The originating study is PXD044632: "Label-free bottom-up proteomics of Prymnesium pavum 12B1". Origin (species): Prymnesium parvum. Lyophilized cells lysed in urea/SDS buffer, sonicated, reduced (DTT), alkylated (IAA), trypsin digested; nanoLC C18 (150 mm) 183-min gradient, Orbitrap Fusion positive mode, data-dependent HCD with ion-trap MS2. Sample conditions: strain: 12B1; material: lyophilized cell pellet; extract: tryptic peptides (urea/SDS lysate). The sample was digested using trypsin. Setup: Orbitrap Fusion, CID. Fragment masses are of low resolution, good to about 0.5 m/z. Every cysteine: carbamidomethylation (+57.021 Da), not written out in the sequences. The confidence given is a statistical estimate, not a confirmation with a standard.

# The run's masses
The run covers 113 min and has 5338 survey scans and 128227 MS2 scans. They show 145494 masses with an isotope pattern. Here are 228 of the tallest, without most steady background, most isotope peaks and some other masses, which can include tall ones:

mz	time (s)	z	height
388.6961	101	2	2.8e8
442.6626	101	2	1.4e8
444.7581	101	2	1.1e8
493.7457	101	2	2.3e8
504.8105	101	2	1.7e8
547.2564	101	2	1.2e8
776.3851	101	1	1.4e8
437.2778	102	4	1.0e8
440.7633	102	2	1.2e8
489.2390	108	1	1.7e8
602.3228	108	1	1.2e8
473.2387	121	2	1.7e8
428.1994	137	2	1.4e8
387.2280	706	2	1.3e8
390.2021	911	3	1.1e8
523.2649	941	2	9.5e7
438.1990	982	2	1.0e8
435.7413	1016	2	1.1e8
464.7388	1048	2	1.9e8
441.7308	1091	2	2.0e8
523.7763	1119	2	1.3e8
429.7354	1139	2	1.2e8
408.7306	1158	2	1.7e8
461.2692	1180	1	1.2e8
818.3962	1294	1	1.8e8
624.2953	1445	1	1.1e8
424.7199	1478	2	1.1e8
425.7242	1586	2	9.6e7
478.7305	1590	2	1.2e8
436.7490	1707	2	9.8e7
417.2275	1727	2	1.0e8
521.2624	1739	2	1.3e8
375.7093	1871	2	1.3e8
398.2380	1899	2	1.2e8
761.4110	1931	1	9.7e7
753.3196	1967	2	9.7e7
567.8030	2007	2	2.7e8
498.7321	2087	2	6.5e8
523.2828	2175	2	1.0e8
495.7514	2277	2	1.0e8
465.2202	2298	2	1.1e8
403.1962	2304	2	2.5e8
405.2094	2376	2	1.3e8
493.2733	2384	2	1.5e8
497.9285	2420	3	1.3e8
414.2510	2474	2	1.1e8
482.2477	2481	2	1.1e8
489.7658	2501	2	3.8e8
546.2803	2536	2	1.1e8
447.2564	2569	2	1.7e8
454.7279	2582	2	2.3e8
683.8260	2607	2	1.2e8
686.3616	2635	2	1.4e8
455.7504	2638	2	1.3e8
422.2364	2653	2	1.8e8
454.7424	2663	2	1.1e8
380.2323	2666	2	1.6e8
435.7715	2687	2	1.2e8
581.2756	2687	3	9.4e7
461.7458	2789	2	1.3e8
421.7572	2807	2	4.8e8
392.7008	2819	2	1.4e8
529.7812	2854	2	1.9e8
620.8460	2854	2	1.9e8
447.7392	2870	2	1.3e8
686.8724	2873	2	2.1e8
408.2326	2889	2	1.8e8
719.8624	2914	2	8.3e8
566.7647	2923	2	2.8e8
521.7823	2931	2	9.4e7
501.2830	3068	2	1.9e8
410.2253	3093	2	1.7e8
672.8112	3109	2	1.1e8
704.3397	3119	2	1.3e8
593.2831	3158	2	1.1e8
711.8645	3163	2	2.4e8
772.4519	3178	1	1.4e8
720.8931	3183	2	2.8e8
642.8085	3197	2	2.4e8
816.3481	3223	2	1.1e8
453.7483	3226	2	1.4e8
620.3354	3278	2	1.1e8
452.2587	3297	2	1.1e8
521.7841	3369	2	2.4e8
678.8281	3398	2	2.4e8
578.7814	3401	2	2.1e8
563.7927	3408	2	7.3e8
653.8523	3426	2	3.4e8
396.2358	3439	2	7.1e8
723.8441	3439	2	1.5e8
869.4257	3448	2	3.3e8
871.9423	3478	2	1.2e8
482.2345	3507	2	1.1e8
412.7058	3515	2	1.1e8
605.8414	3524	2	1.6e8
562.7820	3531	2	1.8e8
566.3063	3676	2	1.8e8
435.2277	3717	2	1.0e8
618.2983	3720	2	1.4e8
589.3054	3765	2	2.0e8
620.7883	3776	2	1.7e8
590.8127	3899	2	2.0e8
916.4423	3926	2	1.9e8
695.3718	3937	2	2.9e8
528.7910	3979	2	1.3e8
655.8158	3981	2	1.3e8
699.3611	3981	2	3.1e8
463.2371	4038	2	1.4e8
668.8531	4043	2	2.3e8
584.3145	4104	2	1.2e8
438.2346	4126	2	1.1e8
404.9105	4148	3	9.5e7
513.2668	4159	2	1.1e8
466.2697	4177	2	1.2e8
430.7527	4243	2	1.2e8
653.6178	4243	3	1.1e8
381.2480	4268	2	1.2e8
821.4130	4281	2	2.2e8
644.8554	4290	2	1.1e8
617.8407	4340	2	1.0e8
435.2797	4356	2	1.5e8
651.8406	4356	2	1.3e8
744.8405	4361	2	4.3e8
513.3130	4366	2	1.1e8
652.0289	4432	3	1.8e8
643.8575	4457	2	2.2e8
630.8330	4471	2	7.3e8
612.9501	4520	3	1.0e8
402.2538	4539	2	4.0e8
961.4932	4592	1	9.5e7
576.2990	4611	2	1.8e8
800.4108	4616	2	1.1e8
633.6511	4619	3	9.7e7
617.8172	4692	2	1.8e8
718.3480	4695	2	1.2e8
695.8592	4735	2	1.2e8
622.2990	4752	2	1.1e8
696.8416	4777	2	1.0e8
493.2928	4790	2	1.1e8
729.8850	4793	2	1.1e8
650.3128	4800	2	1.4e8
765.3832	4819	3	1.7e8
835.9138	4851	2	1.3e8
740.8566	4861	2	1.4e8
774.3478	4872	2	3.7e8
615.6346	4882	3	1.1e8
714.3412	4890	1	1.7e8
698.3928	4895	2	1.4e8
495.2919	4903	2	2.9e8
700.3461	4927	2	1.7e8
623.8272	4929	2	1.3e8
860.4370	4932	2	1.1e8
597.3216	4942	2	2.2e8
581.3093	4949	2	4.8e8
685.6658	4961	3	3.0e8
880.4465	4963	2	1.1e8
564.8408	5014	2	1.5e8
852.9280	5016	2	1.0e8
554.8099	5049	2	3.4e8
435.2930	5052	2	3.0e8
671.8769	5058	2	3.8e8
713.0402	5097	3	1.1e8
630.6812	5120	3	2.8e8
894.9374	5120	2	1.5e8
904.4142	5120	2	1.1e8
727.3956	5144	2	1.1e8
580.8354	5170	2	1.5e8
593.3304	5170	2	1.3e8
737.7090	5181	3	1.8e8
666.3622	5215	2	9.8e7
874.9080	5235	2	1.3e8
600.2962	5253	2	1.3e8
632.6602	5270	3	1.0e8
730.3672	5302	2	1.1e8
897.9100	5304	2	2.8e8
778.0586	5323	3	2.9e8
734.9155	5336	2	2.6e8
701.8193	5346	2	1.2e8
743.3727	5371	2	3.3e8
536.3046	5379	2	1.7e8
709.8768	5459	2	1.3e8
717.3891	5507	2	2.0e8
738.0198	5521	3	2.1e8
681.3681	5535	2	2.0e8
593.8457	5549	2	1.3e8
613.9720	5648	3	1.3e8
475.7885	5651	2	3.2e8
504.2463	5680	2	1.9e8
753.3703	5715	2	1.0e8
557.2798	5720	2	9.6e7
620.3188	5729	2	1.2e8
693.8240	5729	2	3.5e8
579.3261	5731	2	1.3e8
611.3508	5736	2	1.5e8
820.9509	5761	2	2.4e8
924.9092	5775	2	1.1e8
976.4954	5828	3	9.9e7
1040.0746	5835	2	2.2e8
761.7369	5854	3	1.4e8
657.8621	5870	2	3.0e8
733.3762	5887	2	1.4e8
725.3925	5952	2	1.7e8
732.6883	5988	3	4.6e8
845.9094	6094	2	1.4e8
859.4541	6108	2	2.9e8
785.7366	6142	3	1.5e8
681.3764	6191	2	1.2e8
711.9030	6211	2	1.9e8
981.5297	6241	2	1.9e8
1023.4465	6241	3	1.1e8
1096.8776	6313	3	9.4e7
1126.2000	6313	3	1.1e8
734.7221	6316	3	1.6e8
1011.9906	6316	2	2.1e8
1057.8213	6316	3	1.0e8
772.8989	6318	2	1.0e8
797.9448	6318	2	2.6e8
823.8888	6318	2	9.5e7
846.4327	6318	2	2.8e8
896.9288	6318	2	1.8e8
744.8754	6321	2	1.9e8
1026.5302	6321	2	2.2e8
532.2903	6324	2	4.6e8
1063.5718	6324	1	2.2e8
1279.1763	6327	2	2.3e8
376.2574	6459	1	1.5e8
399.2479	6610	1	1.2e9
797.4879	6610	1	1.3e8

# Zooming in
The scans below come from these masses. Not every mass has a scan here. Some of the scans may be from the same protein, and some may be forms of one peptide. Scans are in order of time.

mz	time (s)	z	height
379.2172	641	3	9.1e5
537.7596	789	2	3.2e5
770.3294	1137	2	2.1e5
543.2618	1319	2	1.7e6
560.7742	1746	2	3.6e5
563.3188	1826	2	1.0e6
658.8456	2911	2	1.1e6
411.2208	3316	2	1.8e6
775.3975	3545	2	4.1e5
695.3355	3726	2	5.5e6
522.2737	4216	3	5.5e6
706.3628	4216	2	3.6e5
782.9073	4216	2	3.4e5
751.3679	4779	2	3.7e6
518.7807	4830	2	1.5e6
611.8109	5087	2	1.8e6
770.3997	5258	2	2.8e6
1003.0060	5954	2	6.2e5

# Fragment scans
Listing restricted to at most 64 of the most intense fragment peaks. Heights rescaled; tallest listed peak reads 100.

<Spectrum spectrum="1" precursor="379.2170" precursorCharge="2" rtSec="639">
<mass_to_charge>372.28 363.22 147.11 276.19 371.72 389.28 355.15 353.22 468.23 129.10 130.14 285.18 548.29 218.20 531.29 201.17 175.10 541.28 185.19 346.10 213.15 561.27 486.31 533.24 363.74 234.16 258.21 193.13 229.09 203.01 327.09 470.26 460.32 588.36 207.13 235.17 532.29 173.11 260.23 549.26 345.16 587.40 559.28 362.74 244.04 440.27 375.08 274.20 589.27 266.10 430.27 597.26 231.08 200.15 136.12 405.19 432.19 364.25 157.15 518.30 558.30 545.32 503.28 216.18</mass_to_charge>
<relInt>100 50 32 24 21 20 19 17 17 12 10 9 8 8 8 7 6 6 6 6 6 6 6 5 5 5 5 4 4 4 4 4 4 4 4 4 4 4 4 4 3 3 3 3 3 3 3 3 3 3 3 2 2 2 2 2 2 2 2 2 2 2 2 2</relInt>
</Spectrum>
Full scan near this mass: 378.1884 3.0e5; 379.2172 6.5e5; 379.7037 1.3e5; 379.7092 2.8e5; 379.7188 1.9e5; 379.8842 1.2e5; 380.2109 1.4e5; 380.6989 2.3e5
Assignment: unknown

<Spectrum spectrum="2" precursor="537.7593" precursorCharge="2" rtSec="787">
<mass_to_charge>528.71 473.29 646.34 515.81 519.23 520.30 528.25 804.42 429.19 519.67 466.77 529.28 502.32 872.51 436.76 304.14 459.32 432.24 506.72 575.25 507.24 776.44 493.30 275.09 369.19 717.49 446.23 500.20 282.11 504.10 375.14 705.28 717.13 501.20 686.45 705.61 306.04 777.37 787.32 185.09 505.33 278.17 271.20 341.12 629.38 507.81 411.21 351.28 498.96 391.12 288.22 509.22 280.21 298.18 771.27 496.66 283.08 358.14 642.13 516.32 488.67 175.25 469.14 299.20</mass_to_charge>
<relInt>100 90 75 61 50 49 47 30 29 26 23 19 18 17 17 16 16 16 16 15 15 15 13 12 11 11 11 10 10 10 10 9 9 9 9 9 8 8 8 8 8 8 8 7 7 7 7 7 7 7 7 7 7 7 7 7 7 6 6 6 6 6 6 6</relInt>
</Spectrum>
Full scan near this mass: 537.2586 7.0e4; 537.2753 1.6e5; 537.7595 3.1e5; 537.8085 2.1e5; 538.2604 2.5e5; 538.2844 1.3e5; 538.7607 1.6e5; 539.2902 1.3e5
Assignment: AAQSAAEAAER
Conf.: confident
Ions assigned:
| m/z | ion |
|---|---|
| 175.25 | y1 |
| 271.20 | b3 |
| 288.22 | y5++ |
| 304.14 | y2 |
| 341.12 | b4-NH3 |
| 375.14 | y3 |
| 411.21 | b5-H2O |
| 429.19 | b5 |
| 446.23 | y4 |
| 466.77 | y9++ |
| 500.20 | b6 |
| 502.32 | y10++ |
| 528.71 | parent-H2O++ |
| 575.25 | y5 |
| 646.34 | y6 |
| 717.49 | y7 |
| 771.27 | b9 |
| 787.32 | y8-NH3 |
| 804.42 | y8 |

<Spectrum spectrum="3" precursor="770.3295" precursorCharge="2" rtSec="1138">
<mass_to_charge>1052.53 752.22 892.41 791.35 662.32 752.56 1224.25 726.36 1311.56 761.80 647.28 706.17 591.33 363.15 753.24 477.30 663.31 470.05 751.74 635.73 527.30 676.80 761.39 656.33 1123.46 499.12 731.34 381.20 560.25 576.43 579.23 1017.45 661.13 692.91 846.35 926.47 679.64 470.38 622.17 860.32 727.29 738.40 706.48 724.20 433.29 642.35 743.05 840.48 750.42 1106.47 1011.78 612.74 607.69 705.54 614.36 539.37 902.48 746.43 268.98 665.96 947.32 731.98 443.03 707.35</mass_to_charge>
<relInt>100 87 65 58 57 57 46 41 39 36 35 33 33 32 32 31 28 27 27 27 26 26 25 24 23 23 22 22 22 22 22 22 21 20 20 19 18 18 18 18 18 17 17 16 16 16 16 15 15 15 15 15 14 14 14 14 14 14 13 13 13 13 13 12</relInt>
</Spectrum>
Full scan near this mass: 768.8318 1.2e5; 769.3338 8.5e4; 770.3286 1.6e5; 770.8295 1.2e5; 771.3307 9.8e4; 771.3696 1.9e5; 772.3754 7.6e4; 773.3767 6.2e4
Assignment: EVSTACTEANDNTK
Conf.: confident
Ions assigned:
| m/z | ion |
|---|---|
| 477.30 | y4 |
| 591.33 | y5 |
| 612.74 | y11++ |
| 656.33 | y12++ |
| 662.32 | y6 |
| 663.31 | y6 iso1 |
| 706.17 | y13++ |
| 731.34 | b7-H2O |
| 761.80 | parent-H2O++ |
| 791.35 | y7 |
| 860.32 | b8-H2O |
| 892.41 | y8 |
| 1052.53 | y9 |
| 1106.47 | y10-NH3 |
| 1123.46 | y10 |
| 1311.56 | y12 |

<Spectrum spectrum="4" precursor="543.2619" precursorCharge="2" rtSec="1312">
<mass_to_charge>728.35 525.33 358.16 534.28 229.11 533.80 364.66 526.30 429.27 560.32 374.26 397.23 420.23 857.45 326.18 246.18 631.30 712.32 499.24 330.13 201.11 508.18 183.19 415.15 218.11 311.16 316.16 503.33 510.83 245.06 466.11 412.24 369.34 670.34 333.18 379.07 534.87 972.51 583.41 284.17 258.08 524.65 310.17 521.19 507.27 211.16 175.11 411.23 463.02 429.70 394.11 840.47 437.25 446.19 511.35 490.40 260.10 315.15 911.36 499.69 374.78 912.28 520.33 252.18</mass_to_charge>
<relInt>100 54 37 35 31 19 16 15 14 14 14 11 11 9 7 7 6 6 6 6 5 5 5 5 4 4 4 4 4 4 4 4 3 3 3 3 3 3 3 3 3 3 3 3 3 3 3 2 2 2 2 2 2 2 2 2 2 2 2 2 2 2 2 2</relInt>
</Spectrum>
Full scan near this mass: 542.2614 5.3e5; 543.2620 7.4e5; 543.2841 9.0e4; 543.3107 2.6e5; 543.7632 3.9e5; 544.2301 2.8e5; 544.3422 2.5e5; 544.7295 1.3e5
Assignment: LDEPAGEQAR
Conf.: confident
Ions assigned:
| m/z | ion |
|---|---|
| 175.11 | y1 |
| 201.11 | a2 |
| 211.16 | b2-H2O |
| 229.11 | b2 |
| 246.18 | y2 |
| 316.16 | y6++ |
| 330.13 | a3 |
| 358.16 | b3 |
| 364.66 | y7++ |
| 374.26 | y3 |
| 420.23 | y8-H2O++ |
| 429.27 | y8++ |
| 437.25 | b4-H2O |
| 503.33 | y4 |
| 508.18 | b5-H2O |
| 526.30 | b5 |
| 534.28 | parent-H2O++ |
| 560.32 | y5 |
| 583.41 | b6 |
| 631.30 | y6 |
| 712.32 | b7 |
| 728.35 | y7 |
| 857.45 | y8 |
| 911.36 | b9 |
| 972.51 | y9 |

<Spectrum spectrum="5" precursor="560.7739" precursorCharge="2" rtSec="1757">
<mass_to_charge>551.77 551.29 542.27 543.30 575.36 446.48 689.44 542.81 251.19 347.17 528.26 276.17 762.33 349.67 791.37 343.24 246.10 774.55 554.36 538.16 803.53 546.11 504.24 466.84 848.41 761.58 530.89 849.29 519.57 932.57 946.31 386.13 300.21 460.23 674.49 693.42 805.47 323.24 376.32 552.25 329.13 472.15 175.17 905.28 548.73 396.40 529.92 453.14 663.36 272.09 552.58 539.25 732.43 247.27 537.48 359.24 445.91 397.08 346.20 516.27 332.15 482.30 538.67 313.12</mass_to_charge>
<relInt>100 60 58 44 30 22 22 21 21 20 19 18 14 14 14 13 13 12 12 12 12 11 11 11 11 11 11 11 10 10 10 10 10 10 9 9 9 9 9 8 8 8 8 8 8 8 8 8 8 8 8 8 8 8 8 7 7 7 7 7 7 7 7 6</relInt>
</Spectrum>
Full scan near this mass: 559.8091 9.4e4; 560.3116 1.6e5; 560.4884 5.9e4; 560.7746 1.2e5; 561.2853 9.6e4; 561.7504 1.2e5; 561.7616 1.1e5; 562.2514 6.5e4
Assignment: STEEVEVATR
Conf.: confident
Ions assigned:
| m/z | ion |
|---|---|
| 175.17 | y1 |
| 276.17 | y2 |
| 300.21 | b3-H2O |
| 347.17 | y3 |
| 446.48 | y4 |
| 466.84 | y8++ |
| 528.26 | b5-H2O |
| 546.11 | b5 |
| 551.77 | parent-H2O++ |
| 575.36 | y5 |
| 674.49 | y6 |
| 774.55 | b7 |
| 803.53 | y7 |
| 932.57 | y8 |
| 946.31 | b9 |

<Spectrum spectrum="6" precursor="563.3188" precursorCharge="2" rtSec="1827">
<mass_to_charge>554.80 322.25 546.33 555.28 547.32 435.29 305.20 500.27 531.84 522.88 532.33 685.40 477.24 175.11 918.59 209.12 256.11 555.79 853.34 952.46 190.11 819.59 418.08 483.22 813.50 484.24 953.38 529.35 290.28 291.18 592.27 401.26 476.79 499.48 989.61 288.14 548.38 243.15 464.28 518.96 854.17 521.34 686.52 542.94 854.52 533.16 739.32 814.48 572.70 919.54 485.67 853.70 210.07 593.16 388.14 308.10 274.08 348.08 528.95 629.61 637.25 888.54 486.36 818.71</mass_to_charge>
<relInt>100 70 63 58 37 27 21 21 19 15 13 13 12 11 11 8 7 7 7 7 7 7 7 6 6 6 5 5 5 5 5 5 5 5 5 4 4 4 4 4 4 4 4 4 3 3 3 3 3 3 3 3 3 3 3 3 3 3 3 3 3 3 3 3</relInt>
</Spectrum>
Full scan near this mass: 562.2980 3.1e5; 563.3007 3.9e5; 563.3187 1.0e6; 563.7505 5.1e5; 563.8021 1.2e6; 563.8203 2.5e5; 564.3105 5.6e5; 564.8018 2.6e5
Assignment: unidentified

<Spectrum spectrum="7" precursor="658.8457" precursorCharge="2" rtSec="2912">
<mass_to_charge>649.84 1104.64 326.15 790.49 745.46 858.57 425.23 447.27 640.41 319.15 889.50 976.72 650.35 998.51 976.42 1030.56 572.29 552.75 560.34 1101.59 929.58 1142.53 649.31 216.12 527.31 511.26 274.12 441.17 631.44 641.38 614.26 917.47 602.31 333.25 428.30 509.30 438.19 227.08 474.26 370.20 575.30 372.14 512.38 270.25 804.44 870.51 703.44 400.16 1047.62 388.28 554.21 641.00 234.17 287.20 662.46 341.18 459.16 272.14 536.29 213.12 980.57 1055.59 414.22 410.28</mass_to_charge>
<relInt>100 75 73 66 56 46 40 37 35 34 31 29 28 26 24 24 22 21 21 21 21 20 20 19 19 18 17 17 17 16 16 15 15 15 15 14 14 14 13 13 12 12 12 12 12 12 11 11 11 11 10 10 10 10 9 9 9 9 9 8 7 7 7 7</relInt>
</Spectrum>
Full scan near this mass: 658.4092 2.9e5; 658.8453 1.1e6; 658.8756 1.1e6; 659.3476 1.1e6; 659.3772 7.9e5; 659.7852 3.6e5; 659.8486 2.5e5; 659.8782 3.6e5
Assignment: SQATAINALQGSR
Conf.: confident
Ions assigned:
| m/z | ion |
|---|---|
| 216.12 | b2 |
| 287.20 | b3 |
| 319.15 | y3 |
| 370.20 | b4-H2O |
| 388.28 | b4 |
| 441.17 | b5-H2O |
| 447.27 | y4 |
| 459.16 | b5 |
| 554.21 | b6-H2O |
| 560.34 | y5 |
| 572.29 | b6 |
| 631.44 | y6 |
| 649.84 | parent-H2O++ |
| 745.46 | y7 |
| 858.57 | y8 |
| 870.51 | b9 |
| 929.58 | y9 |
| 980.57 | b10-H2O |
| 998.51 | b10 |
| 1030.56 | y10 |
| 1055.59 | b11 |
| 1101.59 | y11 |
| 1142.53 | b12 |

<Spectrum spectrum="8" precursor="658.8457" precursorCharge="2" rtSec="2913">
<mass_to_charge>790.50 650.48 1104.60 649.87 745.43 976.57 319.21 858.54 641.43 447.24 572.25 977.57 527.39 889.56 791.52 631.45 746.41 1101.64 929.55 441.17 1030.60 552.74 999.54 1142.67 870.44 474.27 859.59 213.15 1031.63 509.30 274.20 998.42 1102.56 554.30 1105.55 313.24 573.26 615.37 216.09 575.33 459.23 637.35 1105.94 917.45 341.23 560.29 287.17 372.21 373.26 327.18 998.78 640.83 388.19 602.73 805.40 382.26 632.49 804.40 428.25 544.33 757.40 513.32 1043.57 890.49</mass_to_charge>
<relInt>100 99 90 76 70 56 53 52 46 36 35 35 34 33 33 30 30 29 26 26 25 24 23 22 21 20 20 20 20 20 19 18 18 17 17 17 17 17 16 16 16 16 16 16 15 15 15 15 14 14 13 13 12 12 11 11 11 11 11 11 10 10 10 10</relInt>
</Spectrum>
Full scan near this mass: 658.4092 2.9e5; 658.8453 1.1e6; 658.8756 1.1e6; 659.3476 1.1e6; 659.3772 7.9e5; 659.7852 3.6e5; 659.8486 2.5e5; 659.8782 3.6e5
Same precursor as scan 7 and at about the same time. Shared peaks include that scan's y4, y5, y6, y7, y8, y9, y10 and y11.
Assignment: SQATAINALQGSR
Conf.: confident
Ions assigned:
| m/z | ion |
|---|---|
| 216.09 | b2 |
| 287.17 | b3 |
| 319.21 | y3 |
| 388.19 | b4 |
| 441.17 | b5-H2O |
| 447.24 | y4 |
| 459.23 | b5 |
| 544.33 | a6 |
| 554.30 | b6-H2O |
| 560.29 | y5 |
| 572.25 | b6 |
| 573.26 | b6 iso1 |
| 615.37 | y12++ |
| 631.45 | y6 |
| 632.49 | y6 iso1 |
| 649.87 | parent-H2O++ |
| 745.43 | y7 |
| 746.41 | y7 iso1 |
| 757.40 | b8 |
| 858.54 | y8 |
| 859.59 | y8 iso1 |
| 870.44 | b9 |
| 929.55 | y9 |
| 998.42 | b10 |
| 1030.60 | y10 |
| 1031.63 | y10 iso1 |
| 1101.64 | y11 |
| 1102.56 | y11 iso1 |
| 1142.67 | b12 |

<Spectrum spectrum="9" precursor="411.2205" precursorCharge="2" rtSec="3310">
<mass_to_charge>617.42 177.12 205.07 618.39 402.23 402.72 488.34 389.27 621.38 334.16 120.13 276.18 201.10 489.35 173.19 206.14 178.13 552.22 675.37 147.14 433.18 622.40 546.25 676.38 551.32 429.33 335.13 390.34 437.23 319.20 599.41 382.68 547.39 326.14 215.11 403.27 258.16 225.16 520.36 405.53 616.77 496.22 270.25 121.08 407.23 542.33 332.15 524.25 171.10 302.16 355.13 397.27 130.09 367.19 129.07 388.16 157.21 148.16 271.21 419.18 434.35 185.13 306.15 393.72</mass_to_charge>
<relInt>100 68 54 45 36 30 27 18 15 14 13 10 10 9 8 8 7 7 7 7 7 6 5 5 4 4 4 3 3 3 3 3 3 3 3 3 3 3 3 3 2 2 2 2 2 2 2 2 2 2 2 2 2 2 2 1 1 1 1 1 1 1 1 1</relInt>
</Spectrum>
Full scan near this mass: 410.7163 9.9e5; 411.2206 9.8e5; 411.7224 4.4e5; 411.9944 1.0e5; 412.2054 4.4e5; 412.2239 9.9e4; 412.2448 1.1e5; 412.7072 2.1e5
Assignment: GFEVLEK
Conf.: confident
Ions assigned:
| m/z | ion |
|---|---|
| 120.13 | imm. F |
| 147.14 | y1 |
| 177.12 | a2 |
| 205.07 | b2 |
| 258.16 | y2-H2O |
| 276.18 | y2 |
| 334.16 | b3 |
| 389.27 | y3 |
| 390.34 | y3 iso1 |
| 402.23 | parent-H2O++ |
| 433.18 | b4 |
| 434.35 | b4 iso1 |
| 488.34 | y4 |
| 489.35 | y4 iso1 |
| 546.25 | b5 |
| 599.41 | y5-H2O |
| 617.42 | y5 |
| 618.39 | y5 iso1 |
| 675.37 | b6 |

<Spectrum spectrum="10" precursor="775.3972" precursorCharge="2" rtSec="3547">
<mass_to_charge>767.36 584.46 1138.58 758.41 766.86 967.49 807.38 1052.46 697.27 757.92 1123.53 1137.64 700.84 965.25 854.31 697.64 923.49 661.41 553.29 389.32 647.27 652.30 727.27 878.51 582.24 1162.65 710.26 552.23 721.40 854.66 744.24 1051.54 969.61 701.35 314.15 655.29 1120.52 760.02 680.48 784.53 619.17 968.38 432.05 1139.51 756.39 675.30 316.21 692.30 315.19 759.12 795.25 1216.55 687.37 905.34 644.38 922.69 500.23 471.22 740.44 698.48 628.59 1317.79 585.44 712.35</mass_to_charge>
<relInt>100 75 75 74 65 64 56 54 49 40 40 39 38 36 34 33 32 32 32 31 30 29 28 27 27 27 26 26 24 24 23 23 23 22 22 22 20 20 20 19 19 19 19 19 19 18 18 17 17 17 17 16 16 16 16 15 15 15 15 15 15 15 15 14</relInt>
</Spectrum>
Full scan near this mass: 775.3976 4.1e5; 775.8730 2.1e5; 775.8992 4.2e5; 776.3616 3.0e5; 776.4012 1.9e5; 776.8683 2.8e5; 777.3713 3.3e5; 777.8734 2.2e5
Assignment: AELVSQQNQYTIR
Conf.: fairly confident
Ions assigned:
| m/z | ion |
|---|---|
| 314.15 | b3 |
| 389.32 | y3 |
| 500.23 | b5 |
| 552.23 | y4 |
| 675.30 | y11++ |
| 680.48 | y5 |
| 756.39 | b7 |
| 767.36 | parent-NH3++ |
| 922.69 | y7 |
| 1120.52 | y9-NH3 |
| 1137.64 | y9 |

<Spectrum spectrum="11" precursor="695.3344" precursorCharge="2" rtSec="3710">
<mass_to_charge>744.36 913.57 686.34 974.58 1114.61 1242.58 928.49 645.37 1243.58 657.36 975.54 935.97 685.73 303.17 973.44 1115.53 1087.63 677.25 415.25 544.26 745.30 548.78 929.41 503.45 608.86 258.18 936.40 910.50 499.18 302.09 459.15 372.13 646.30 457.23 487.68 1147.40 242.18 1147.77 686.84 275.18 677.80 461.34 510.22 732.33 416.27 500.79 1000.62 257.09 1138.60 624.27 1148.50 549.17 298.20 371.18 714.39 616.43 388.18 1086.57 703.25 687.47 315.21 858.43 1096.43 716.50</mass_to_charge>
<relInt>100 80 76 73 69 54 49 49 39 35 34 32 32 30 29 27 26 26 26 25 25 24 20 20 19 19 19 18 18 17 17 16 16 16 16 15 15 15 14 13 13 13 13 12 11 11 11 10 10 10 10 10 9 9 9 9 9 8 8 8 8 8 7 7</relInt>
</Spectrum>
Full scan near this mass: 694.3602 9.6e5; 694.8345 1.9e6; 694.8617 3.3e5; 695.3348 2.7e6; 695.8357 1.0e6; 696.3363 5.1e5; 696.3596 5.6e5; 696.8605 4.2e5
Assignment: (+42.01)-MESSPEALAEKR
Conf.: confident
Ions assigned:
| m/z | ion |
|---|---|
| 275.18 | a2 |
| 303.17 | b2 or y2 |
| 372.13 | b3-H2O |
| 415.25 | y3-NH3 |
| 457.23 | y8++ |
| 459.15 | b4-H2O |
| 500.79 | y9++ |
| 503.45 | y4 |
| 616.43 | y5 |
| 686.34 | parent-H2O++ |
| 703.25 | b6 |
| 913.57 | y8 |
| 1000.62 | y9 |
| 1087.63 | y10 or b10 |

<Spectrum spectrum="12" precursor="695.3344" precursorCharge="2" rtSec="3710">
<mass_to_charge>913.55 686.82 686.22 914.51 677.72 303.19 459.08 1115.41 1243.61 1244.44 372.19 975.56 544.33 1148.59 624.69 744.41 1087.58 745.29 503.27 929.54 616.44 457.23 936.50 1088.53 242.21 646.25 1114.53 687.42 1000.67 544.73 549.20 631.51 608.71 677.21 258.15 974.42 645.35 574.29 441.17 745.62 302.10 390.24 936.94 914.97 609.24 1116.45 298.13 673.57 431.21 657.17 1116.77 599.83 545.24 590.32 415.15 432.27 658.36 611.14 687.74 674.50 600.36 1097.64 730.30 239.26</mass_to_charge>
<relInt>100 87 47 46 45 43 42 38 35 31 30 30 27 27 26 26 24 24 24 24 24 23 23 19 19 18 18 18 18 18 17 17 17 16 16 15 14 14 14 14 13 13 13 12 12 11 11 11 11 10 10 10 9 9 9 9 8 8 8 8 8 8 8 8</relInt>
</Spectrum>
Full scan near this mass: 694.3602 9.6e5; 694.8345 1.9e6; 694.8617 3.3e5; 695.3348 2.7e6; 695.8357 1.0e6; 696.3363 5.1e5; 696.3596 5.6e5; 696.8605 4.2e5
Same precursor as scan 11 and at about the same time. Shared peaks include that scan's y4, y5, y8 and y9.
Assignment: (+42.01)-MESSPEALAEKR
Conf.: confident
Ions assigned:
| m/z | ion |
|---|---|
| 303.19 | y2 or b2 |
| 372.19 | b3-H2O |
| 390.24 | b3 |
| 459.08 | b4-H2O |
| 503.27 | y4 |
| 544.33 | y10++ |
| 574.29 | b5 |
| 616.44 | y5 |
| 686.82 | parent-H2O++ |
| 913.55 | y8 |
| 914.51 | y8 iso1 |
| 1000.67 | y9 |
| 1087.58 | y10 or b10 |

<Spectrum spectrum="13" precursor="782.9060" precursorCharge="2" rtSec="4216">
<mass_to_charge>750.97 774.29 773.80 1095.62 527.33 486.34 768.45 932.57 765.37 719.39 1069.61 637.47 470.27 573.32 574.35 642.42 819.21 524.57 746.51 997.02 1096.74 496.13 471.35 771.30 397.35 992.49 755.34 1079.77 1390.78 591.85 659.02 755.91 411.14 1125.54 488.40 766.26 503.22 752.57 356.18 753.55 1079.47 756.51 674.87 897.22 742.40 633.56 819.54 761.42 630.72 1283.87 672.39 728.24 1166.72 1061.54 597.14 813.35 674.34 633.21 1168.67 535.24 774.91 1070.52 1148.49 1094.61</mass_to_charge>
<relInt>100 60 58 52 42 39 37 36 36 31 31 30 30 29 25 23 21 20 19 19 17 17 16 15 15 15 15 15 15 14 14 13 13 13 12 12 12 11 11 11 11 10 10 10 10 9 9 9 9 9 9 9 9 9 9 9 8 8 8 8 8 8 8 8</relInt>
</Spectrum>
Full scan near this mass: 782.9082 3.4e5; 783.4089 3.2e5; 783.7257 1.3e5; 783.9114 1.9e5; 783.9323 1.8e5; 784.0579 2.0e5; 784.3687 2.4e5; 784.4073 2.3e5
Assignment: APIDVHLM(+15.99)VSPVDR
Conf.: confident
Ions assigned:
| m/z | ion |
|---|---|
| 397.35 | b4 |
| 486.34 | y4 |
| 573.32 | y5 |
| 642.42 | y11++ |
| 672.39 | y6 |
| 746.51 | b7 |
| 774.29 | parent-H2O++ |
| 819.54 | y7 |
| 932.57 | y8 |
| 992.49 | b9 |
| 1061.54 | b10-H2O |
| 1069.61 | y9 |
| 1070.52 | y9 iso1 |
| 1079.47 | b10 |
| 1168.67 | y10 |
| 1390.78 | b13 |

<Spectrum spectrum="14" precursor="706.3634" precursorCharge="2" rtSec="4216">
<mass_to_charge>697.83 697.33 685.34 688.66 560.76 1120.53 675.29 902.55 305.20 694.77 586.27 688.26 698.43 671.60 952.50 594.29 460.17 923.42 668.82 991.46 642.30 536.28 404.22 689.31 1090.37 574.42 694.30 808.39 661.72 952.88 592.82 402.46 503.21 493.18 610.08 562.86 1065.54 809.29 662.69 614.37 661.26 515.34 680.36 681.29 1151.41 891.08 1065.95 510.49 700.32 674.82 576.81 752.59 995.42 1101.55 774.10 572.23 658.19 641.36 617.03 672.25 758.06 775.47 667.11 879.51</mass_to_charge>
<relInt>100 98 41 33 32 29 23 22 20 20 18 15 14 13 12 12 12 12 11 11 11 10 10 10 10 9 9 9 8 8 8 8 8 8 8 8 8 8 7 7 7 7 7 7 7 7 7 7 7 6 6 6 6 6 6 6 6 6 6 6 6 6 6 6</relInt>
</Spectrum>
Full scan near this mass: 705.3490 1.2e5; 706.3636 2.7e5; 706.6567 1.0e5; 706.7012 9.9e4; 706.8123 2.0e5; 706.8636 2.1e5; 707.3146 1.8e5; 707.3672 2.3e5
Assignment: QSMYTVQAVVSAK
Conf.: confident
Ions assigned:
| m/z | ion |
|---|---|
| 305.20 | y3 |
| 404.22 | y4 |
| 493.18 | b4-NH3 |
| 503.21 | y5 |
| 574.42 | y6 |
| 594.29 | b5-NH3 |
| 642.30 | y12++ |
| 685.34 | y7-NH3 |
| 697.83 | parent-H2O++ |
| 902.55 | y9 |
| 991.46 | b9-NH3 |
| 1065.54 | y10 |

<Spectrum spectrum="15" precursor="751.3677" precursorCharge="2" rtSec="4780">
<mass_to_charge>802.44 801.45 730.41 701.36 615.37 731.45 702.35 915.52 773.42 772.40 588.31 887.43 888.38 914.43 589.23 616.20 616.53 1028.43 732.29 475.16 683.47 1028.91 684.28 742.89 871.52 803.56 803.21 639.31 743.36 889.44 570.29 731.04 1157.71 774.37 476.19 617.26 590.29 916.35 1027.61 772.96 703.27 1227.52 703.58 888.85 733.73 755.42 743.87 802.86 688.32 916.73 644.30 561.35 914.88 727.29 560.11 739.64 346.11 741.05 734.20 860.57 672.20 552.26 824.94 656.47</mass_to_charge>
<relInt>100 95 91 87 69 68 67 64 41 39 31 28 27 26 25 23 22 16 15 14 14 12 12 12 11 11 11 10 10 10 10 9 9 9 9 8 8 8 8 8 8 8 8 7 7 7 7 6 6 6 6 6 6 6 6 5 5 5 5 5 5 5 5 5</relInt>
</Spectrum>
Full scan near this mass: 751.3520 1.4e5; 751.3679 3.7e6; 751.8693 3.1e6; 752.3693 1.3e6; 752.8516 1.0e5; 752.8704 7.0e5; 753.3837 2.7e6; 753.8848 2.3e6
Assignment: TDEELLADPELTR
Conf.: confident
Ions assigned:
| m/z | ion |
|---|---|
| 346.11 | b3 |
| 475.16 | b4 |
| 570.29 | b5-H2O |
| 588.31 | b5 |
| 615.37 | y5 |
| 616.20 | y5 iso1 |
| 701.36 | b6 |
| 730.41 | y6 |
| 755.42 | b7-NH3 |
| 772.40 | b7 |
| 801.45 | y7 |
| 887.43 | b8 |
| 914.43 | y8 |
| 1027.61 | y9 |

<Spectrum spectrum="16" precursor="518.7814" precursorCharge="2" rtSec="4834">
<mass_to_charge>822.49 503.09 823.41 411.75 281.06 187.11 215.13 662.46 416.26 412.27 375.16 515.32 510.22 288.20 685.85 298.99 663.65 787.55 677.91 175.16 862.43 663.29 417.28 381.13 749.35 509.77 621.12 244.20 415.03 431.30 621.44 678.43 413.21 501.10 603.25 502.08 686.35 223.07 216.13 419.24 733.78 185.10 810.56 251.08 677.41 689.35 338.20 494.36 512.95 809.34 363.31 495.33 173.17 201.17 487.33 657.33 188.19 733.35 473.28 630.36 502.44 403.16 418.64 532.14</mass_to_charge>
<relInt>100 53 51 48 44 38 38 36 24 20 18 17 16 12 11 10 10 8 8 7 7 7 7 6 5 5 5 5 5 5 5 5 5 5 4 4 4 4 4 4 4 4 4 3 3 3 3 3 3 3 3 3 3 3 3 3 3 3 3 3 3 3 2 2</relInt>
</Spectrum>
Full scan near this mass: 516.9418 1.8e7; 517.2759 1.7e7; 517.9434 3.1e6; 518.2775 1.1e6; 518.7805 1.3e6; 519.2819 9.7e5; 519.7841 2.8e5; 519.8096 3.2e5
Assignment: TLCFVQLR
Conf.: confident
Ions assigned:
| m/z | ion |
|---|---|
| 175.16 | y1 |
| 187.11 | a2 |
| 215.13 | b2 |
| 288.20 | y2 |
| 375.16 | b3 |
| 411.75 | y6++ |
| 416.26 | y3 |
| 417.28 | y3 iso1 |
| 515.32 | y4 |
| 603.25 | b5-H2O |
| 621.44 | b5 |
| 662.46 | y5 |
| 663.29 | y5 iso1 |
| 749.35 | b6 |
| 822.49 | y6 |
| 823.41 | y6 iso1 |
| 862.43 | b7 |

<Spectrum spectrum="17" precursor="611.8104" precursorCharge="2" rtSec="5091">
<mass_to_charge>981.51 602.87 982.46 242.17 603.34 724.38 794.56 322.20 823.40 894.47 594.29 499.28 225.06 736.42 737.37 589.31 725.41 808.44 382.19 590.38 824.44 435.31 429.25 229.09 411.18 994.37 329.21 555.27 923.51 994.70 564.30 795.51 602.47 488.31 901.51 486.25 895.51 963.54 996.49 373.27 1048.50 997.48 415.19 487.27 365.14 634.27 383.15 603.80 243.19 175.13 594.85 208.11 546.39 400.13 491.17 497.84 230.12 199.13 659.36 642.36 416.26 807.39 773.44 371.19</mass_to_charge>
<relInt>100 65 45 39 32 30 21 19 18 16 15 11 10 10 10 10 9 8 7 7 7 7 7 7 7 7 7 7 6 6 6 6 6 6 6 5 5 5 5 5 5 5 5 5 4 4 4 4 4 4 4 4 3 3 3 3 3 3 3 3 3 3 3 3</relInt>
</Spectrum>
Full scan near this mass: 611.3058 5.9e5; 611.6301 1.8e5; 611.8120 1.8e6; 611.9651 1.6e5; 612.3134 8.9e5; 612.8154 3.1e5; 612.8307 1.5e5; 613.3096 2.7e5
Assignment: LQSAVCELFR
Conf.: confident
Ions assigned:
| m/z | ion |
|---|---|
| 175.13 | y1 |
| 225.06 | b2-NH3 |
| 242.17 | b2 |
| 322.20 | y2 |
| 329.21 | b3 |
| 382.19 | b4-H2O |
| 435.31 | y3 |
| 499.28 | b5 |
| 555.27 | y9++ |
| 564.30 | y4 |
| 602.87 | parent-H2O++ |
| 642.36 | b6-NH3 |
| 659.36 | b6 |
| 724.38 | y5 |
| 725.41 | y5 iso1 |
| 823.40 | y6 |
| 824.44 | y6 iso1 |
| 894.47 | y7 |
| 895.51 | y7 iso1 |
| 901.51 | b8 |
| 963.54 | y8-H2O |
| 981.51 | y8 |
| 982.46 | y8 iso1 |
| 1048.50 | b9 |

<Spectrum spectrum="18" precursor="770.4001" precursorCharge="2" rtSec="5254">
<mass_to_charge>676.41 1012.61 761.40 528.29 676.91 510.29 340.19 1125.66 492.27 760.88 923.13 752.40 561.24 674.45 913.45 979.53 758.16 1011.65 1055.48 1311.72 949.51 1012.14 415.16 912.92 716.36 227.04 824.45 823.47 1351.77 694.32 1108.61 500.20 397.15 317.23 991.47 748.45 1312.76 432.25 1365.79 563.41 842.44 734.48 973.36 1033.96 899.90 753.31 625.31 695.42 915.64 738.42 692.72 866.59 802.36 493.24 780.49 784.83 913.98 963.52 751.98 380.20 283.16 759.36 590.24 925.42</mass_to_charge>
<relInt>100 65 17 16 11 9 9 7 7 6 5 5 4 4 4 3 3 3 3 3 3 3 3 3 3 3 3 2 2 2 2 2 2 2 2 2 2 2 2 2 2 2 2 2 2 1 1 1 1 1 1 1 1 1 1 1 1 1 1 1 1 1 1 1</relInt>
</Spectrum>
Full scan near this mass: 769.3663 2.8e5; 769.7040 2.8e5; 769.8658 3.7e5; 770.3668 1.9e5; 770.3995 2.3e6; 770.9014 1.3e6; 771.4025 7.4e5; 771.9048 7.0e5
Assignment: STPELPLQLEDAAR
Conf.: confident
Ions assigned:
| m/z | ion |
|---|---|
| 317.23 | y3 |
| 397.15 | b4-H2O |
| 432.25 | y4 |
| 500.20 | a5 |
| 510.29 | b5-H2O |
| 528.29 | b5 |
| 561.24 | y5 |
| 674.45 | y6 |
| 676.41 | y12++ |
| 738.42 | b7 |
| 761.40 | parent-H2O++ |
| 979.53 | b9 |
| 1012.61 | y9 |
| 1125.66 | y10 |
| 1351.77 | y12 |

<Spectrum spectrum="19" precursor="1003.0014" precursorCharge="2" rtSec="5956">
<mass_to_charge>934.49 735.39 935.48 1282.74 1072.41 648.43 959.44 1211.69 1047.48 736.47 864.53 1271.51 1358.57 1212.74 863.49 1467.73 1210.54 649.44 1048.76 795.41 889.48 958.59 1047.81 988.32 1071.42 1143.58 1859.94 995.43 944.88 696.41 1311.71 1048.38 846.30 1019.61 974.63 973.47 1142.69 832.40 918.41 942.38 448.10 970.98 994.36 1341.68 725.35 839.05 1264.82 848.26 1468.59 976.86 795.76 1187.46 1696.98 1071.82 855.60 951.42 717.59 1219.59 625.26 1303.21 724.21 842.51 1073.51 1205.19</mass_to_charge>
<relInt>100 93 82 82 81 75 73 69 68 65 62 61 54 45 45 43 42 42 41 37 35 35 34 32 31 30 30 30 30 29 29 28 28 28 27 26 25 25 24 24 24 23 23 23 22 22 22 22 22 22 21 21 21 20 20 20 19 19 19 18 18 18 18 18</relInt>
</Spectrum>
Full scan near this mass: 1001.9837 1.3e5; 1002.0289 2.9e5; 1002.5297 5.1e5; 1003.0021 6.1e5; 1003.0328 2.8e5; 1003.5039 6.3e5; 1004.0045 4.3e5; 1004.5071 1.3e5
Assignment: VEYFGGAAYLAQSPQLYK
Conf.: fairly confident
Ions assigned:
| m/z | ion |
|---|---|
| 625.26 | a6 |
| 648.43 | y5 |
| 649.44 | y5 iso1 |
| 696.41 | a7 or y13-H2O++ |
| 724.21 | b7 |
| 735.39 | y6 |
| 795.41 | b8 |
| 846.30 | y7-NH3 |
| 863.49 | y7 |
| 934.49 | y8 |
| 958.59 | b9 |
| 994.36 | parent-H2O++ |
| 1047.48 | y9 |
| 1071.42 | b10 |
| 1142.69 | b11 |
| 1210.54 | y10 |

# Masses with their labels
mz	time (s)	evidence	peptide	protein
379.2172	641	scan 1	unassigned	-
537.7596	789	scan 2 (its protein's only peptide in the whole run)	AAQSAAEAAER	SH3 domain-containing protein (A0AB34J8P6) (rests on one peptide)
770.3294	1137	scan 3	EVSTACTEANDNTK	Dynein heavy chain (A0AB34ISL0)
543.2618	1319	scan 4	LDEPAGEQAR	Protein kinase A anchor protein nuclear localisation signal domain-containing protein (A0AB34K5N5)
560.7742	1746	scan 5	STEEVEVATR	Dynein heavy chain (A0AB34ISL0)
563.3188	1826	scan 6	unassigned	-
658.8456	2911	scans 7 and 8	SQATAINALQGSR	Dynein heavy chain (A0AB34ISL0)
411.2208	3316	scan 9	GFEVLEK	Uncharacterized protein (A0AB34JZU8)
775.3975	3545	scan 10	AELVSQQNQYTIR	Dynein heavy chain (A0AB34ISL0)
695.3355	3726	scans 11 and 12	(+42.01)-MESSPEALAEKR	aspartate--tRNA ligase (A0AB34K1K9)
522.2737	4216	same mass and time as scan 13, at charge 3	APIDVHLM(+15.99)VSPVDR	Ribulose-phosphate 3-epimerase (A0AB34J6E3)
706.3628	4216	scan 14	QSMYTVQAVVSAK	aspartate--tRNA ligase (A0AB34K1K9)
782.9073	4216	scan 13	APIDVHLM(+15.99)VSPVDR	Ribulose-phosphate 3-epimerase (A0AB34J6E3)
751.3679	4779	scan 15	TDEELLADPELTR	aspartate--tRNA ligase (A0AB34K1K9)
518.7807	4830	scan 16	TLCFVQLR	aspartate--tRNA ligase (A0AB34K1K9)
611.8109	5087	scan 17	LQSAVCELFR	aspartate--tRNA ligase (A0AB34K1K9)
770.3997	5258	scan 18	STPELPLQLEDAAR	aspartate--tRNA ligase (A0AB34K1K9)
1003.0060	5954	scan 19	VEYFGGAAYLAQSPQLYK	aspartate--tRNA ligase (A0AB34K1K9)

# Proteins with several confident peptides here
- Scans 3, 5, 7, 8 and 10: 4 peptides of Dynein heavy chain (AB1Y20_010554, A0AB34ISL0). These scans cover residues 272-285, 1055-1067, 3622-3634 and 4402-4411 of its 4506 residues.
- Scans 11, 12, 14, 15, 16, 17, 18 and 19: 7 peptides of aspartate--tRNA ligase (AB1Y20_009852, A0AB34K1K9). These scans cover residues 1-12, 109-129, 180-206, 231-240 and 270-287 of its 563 residues.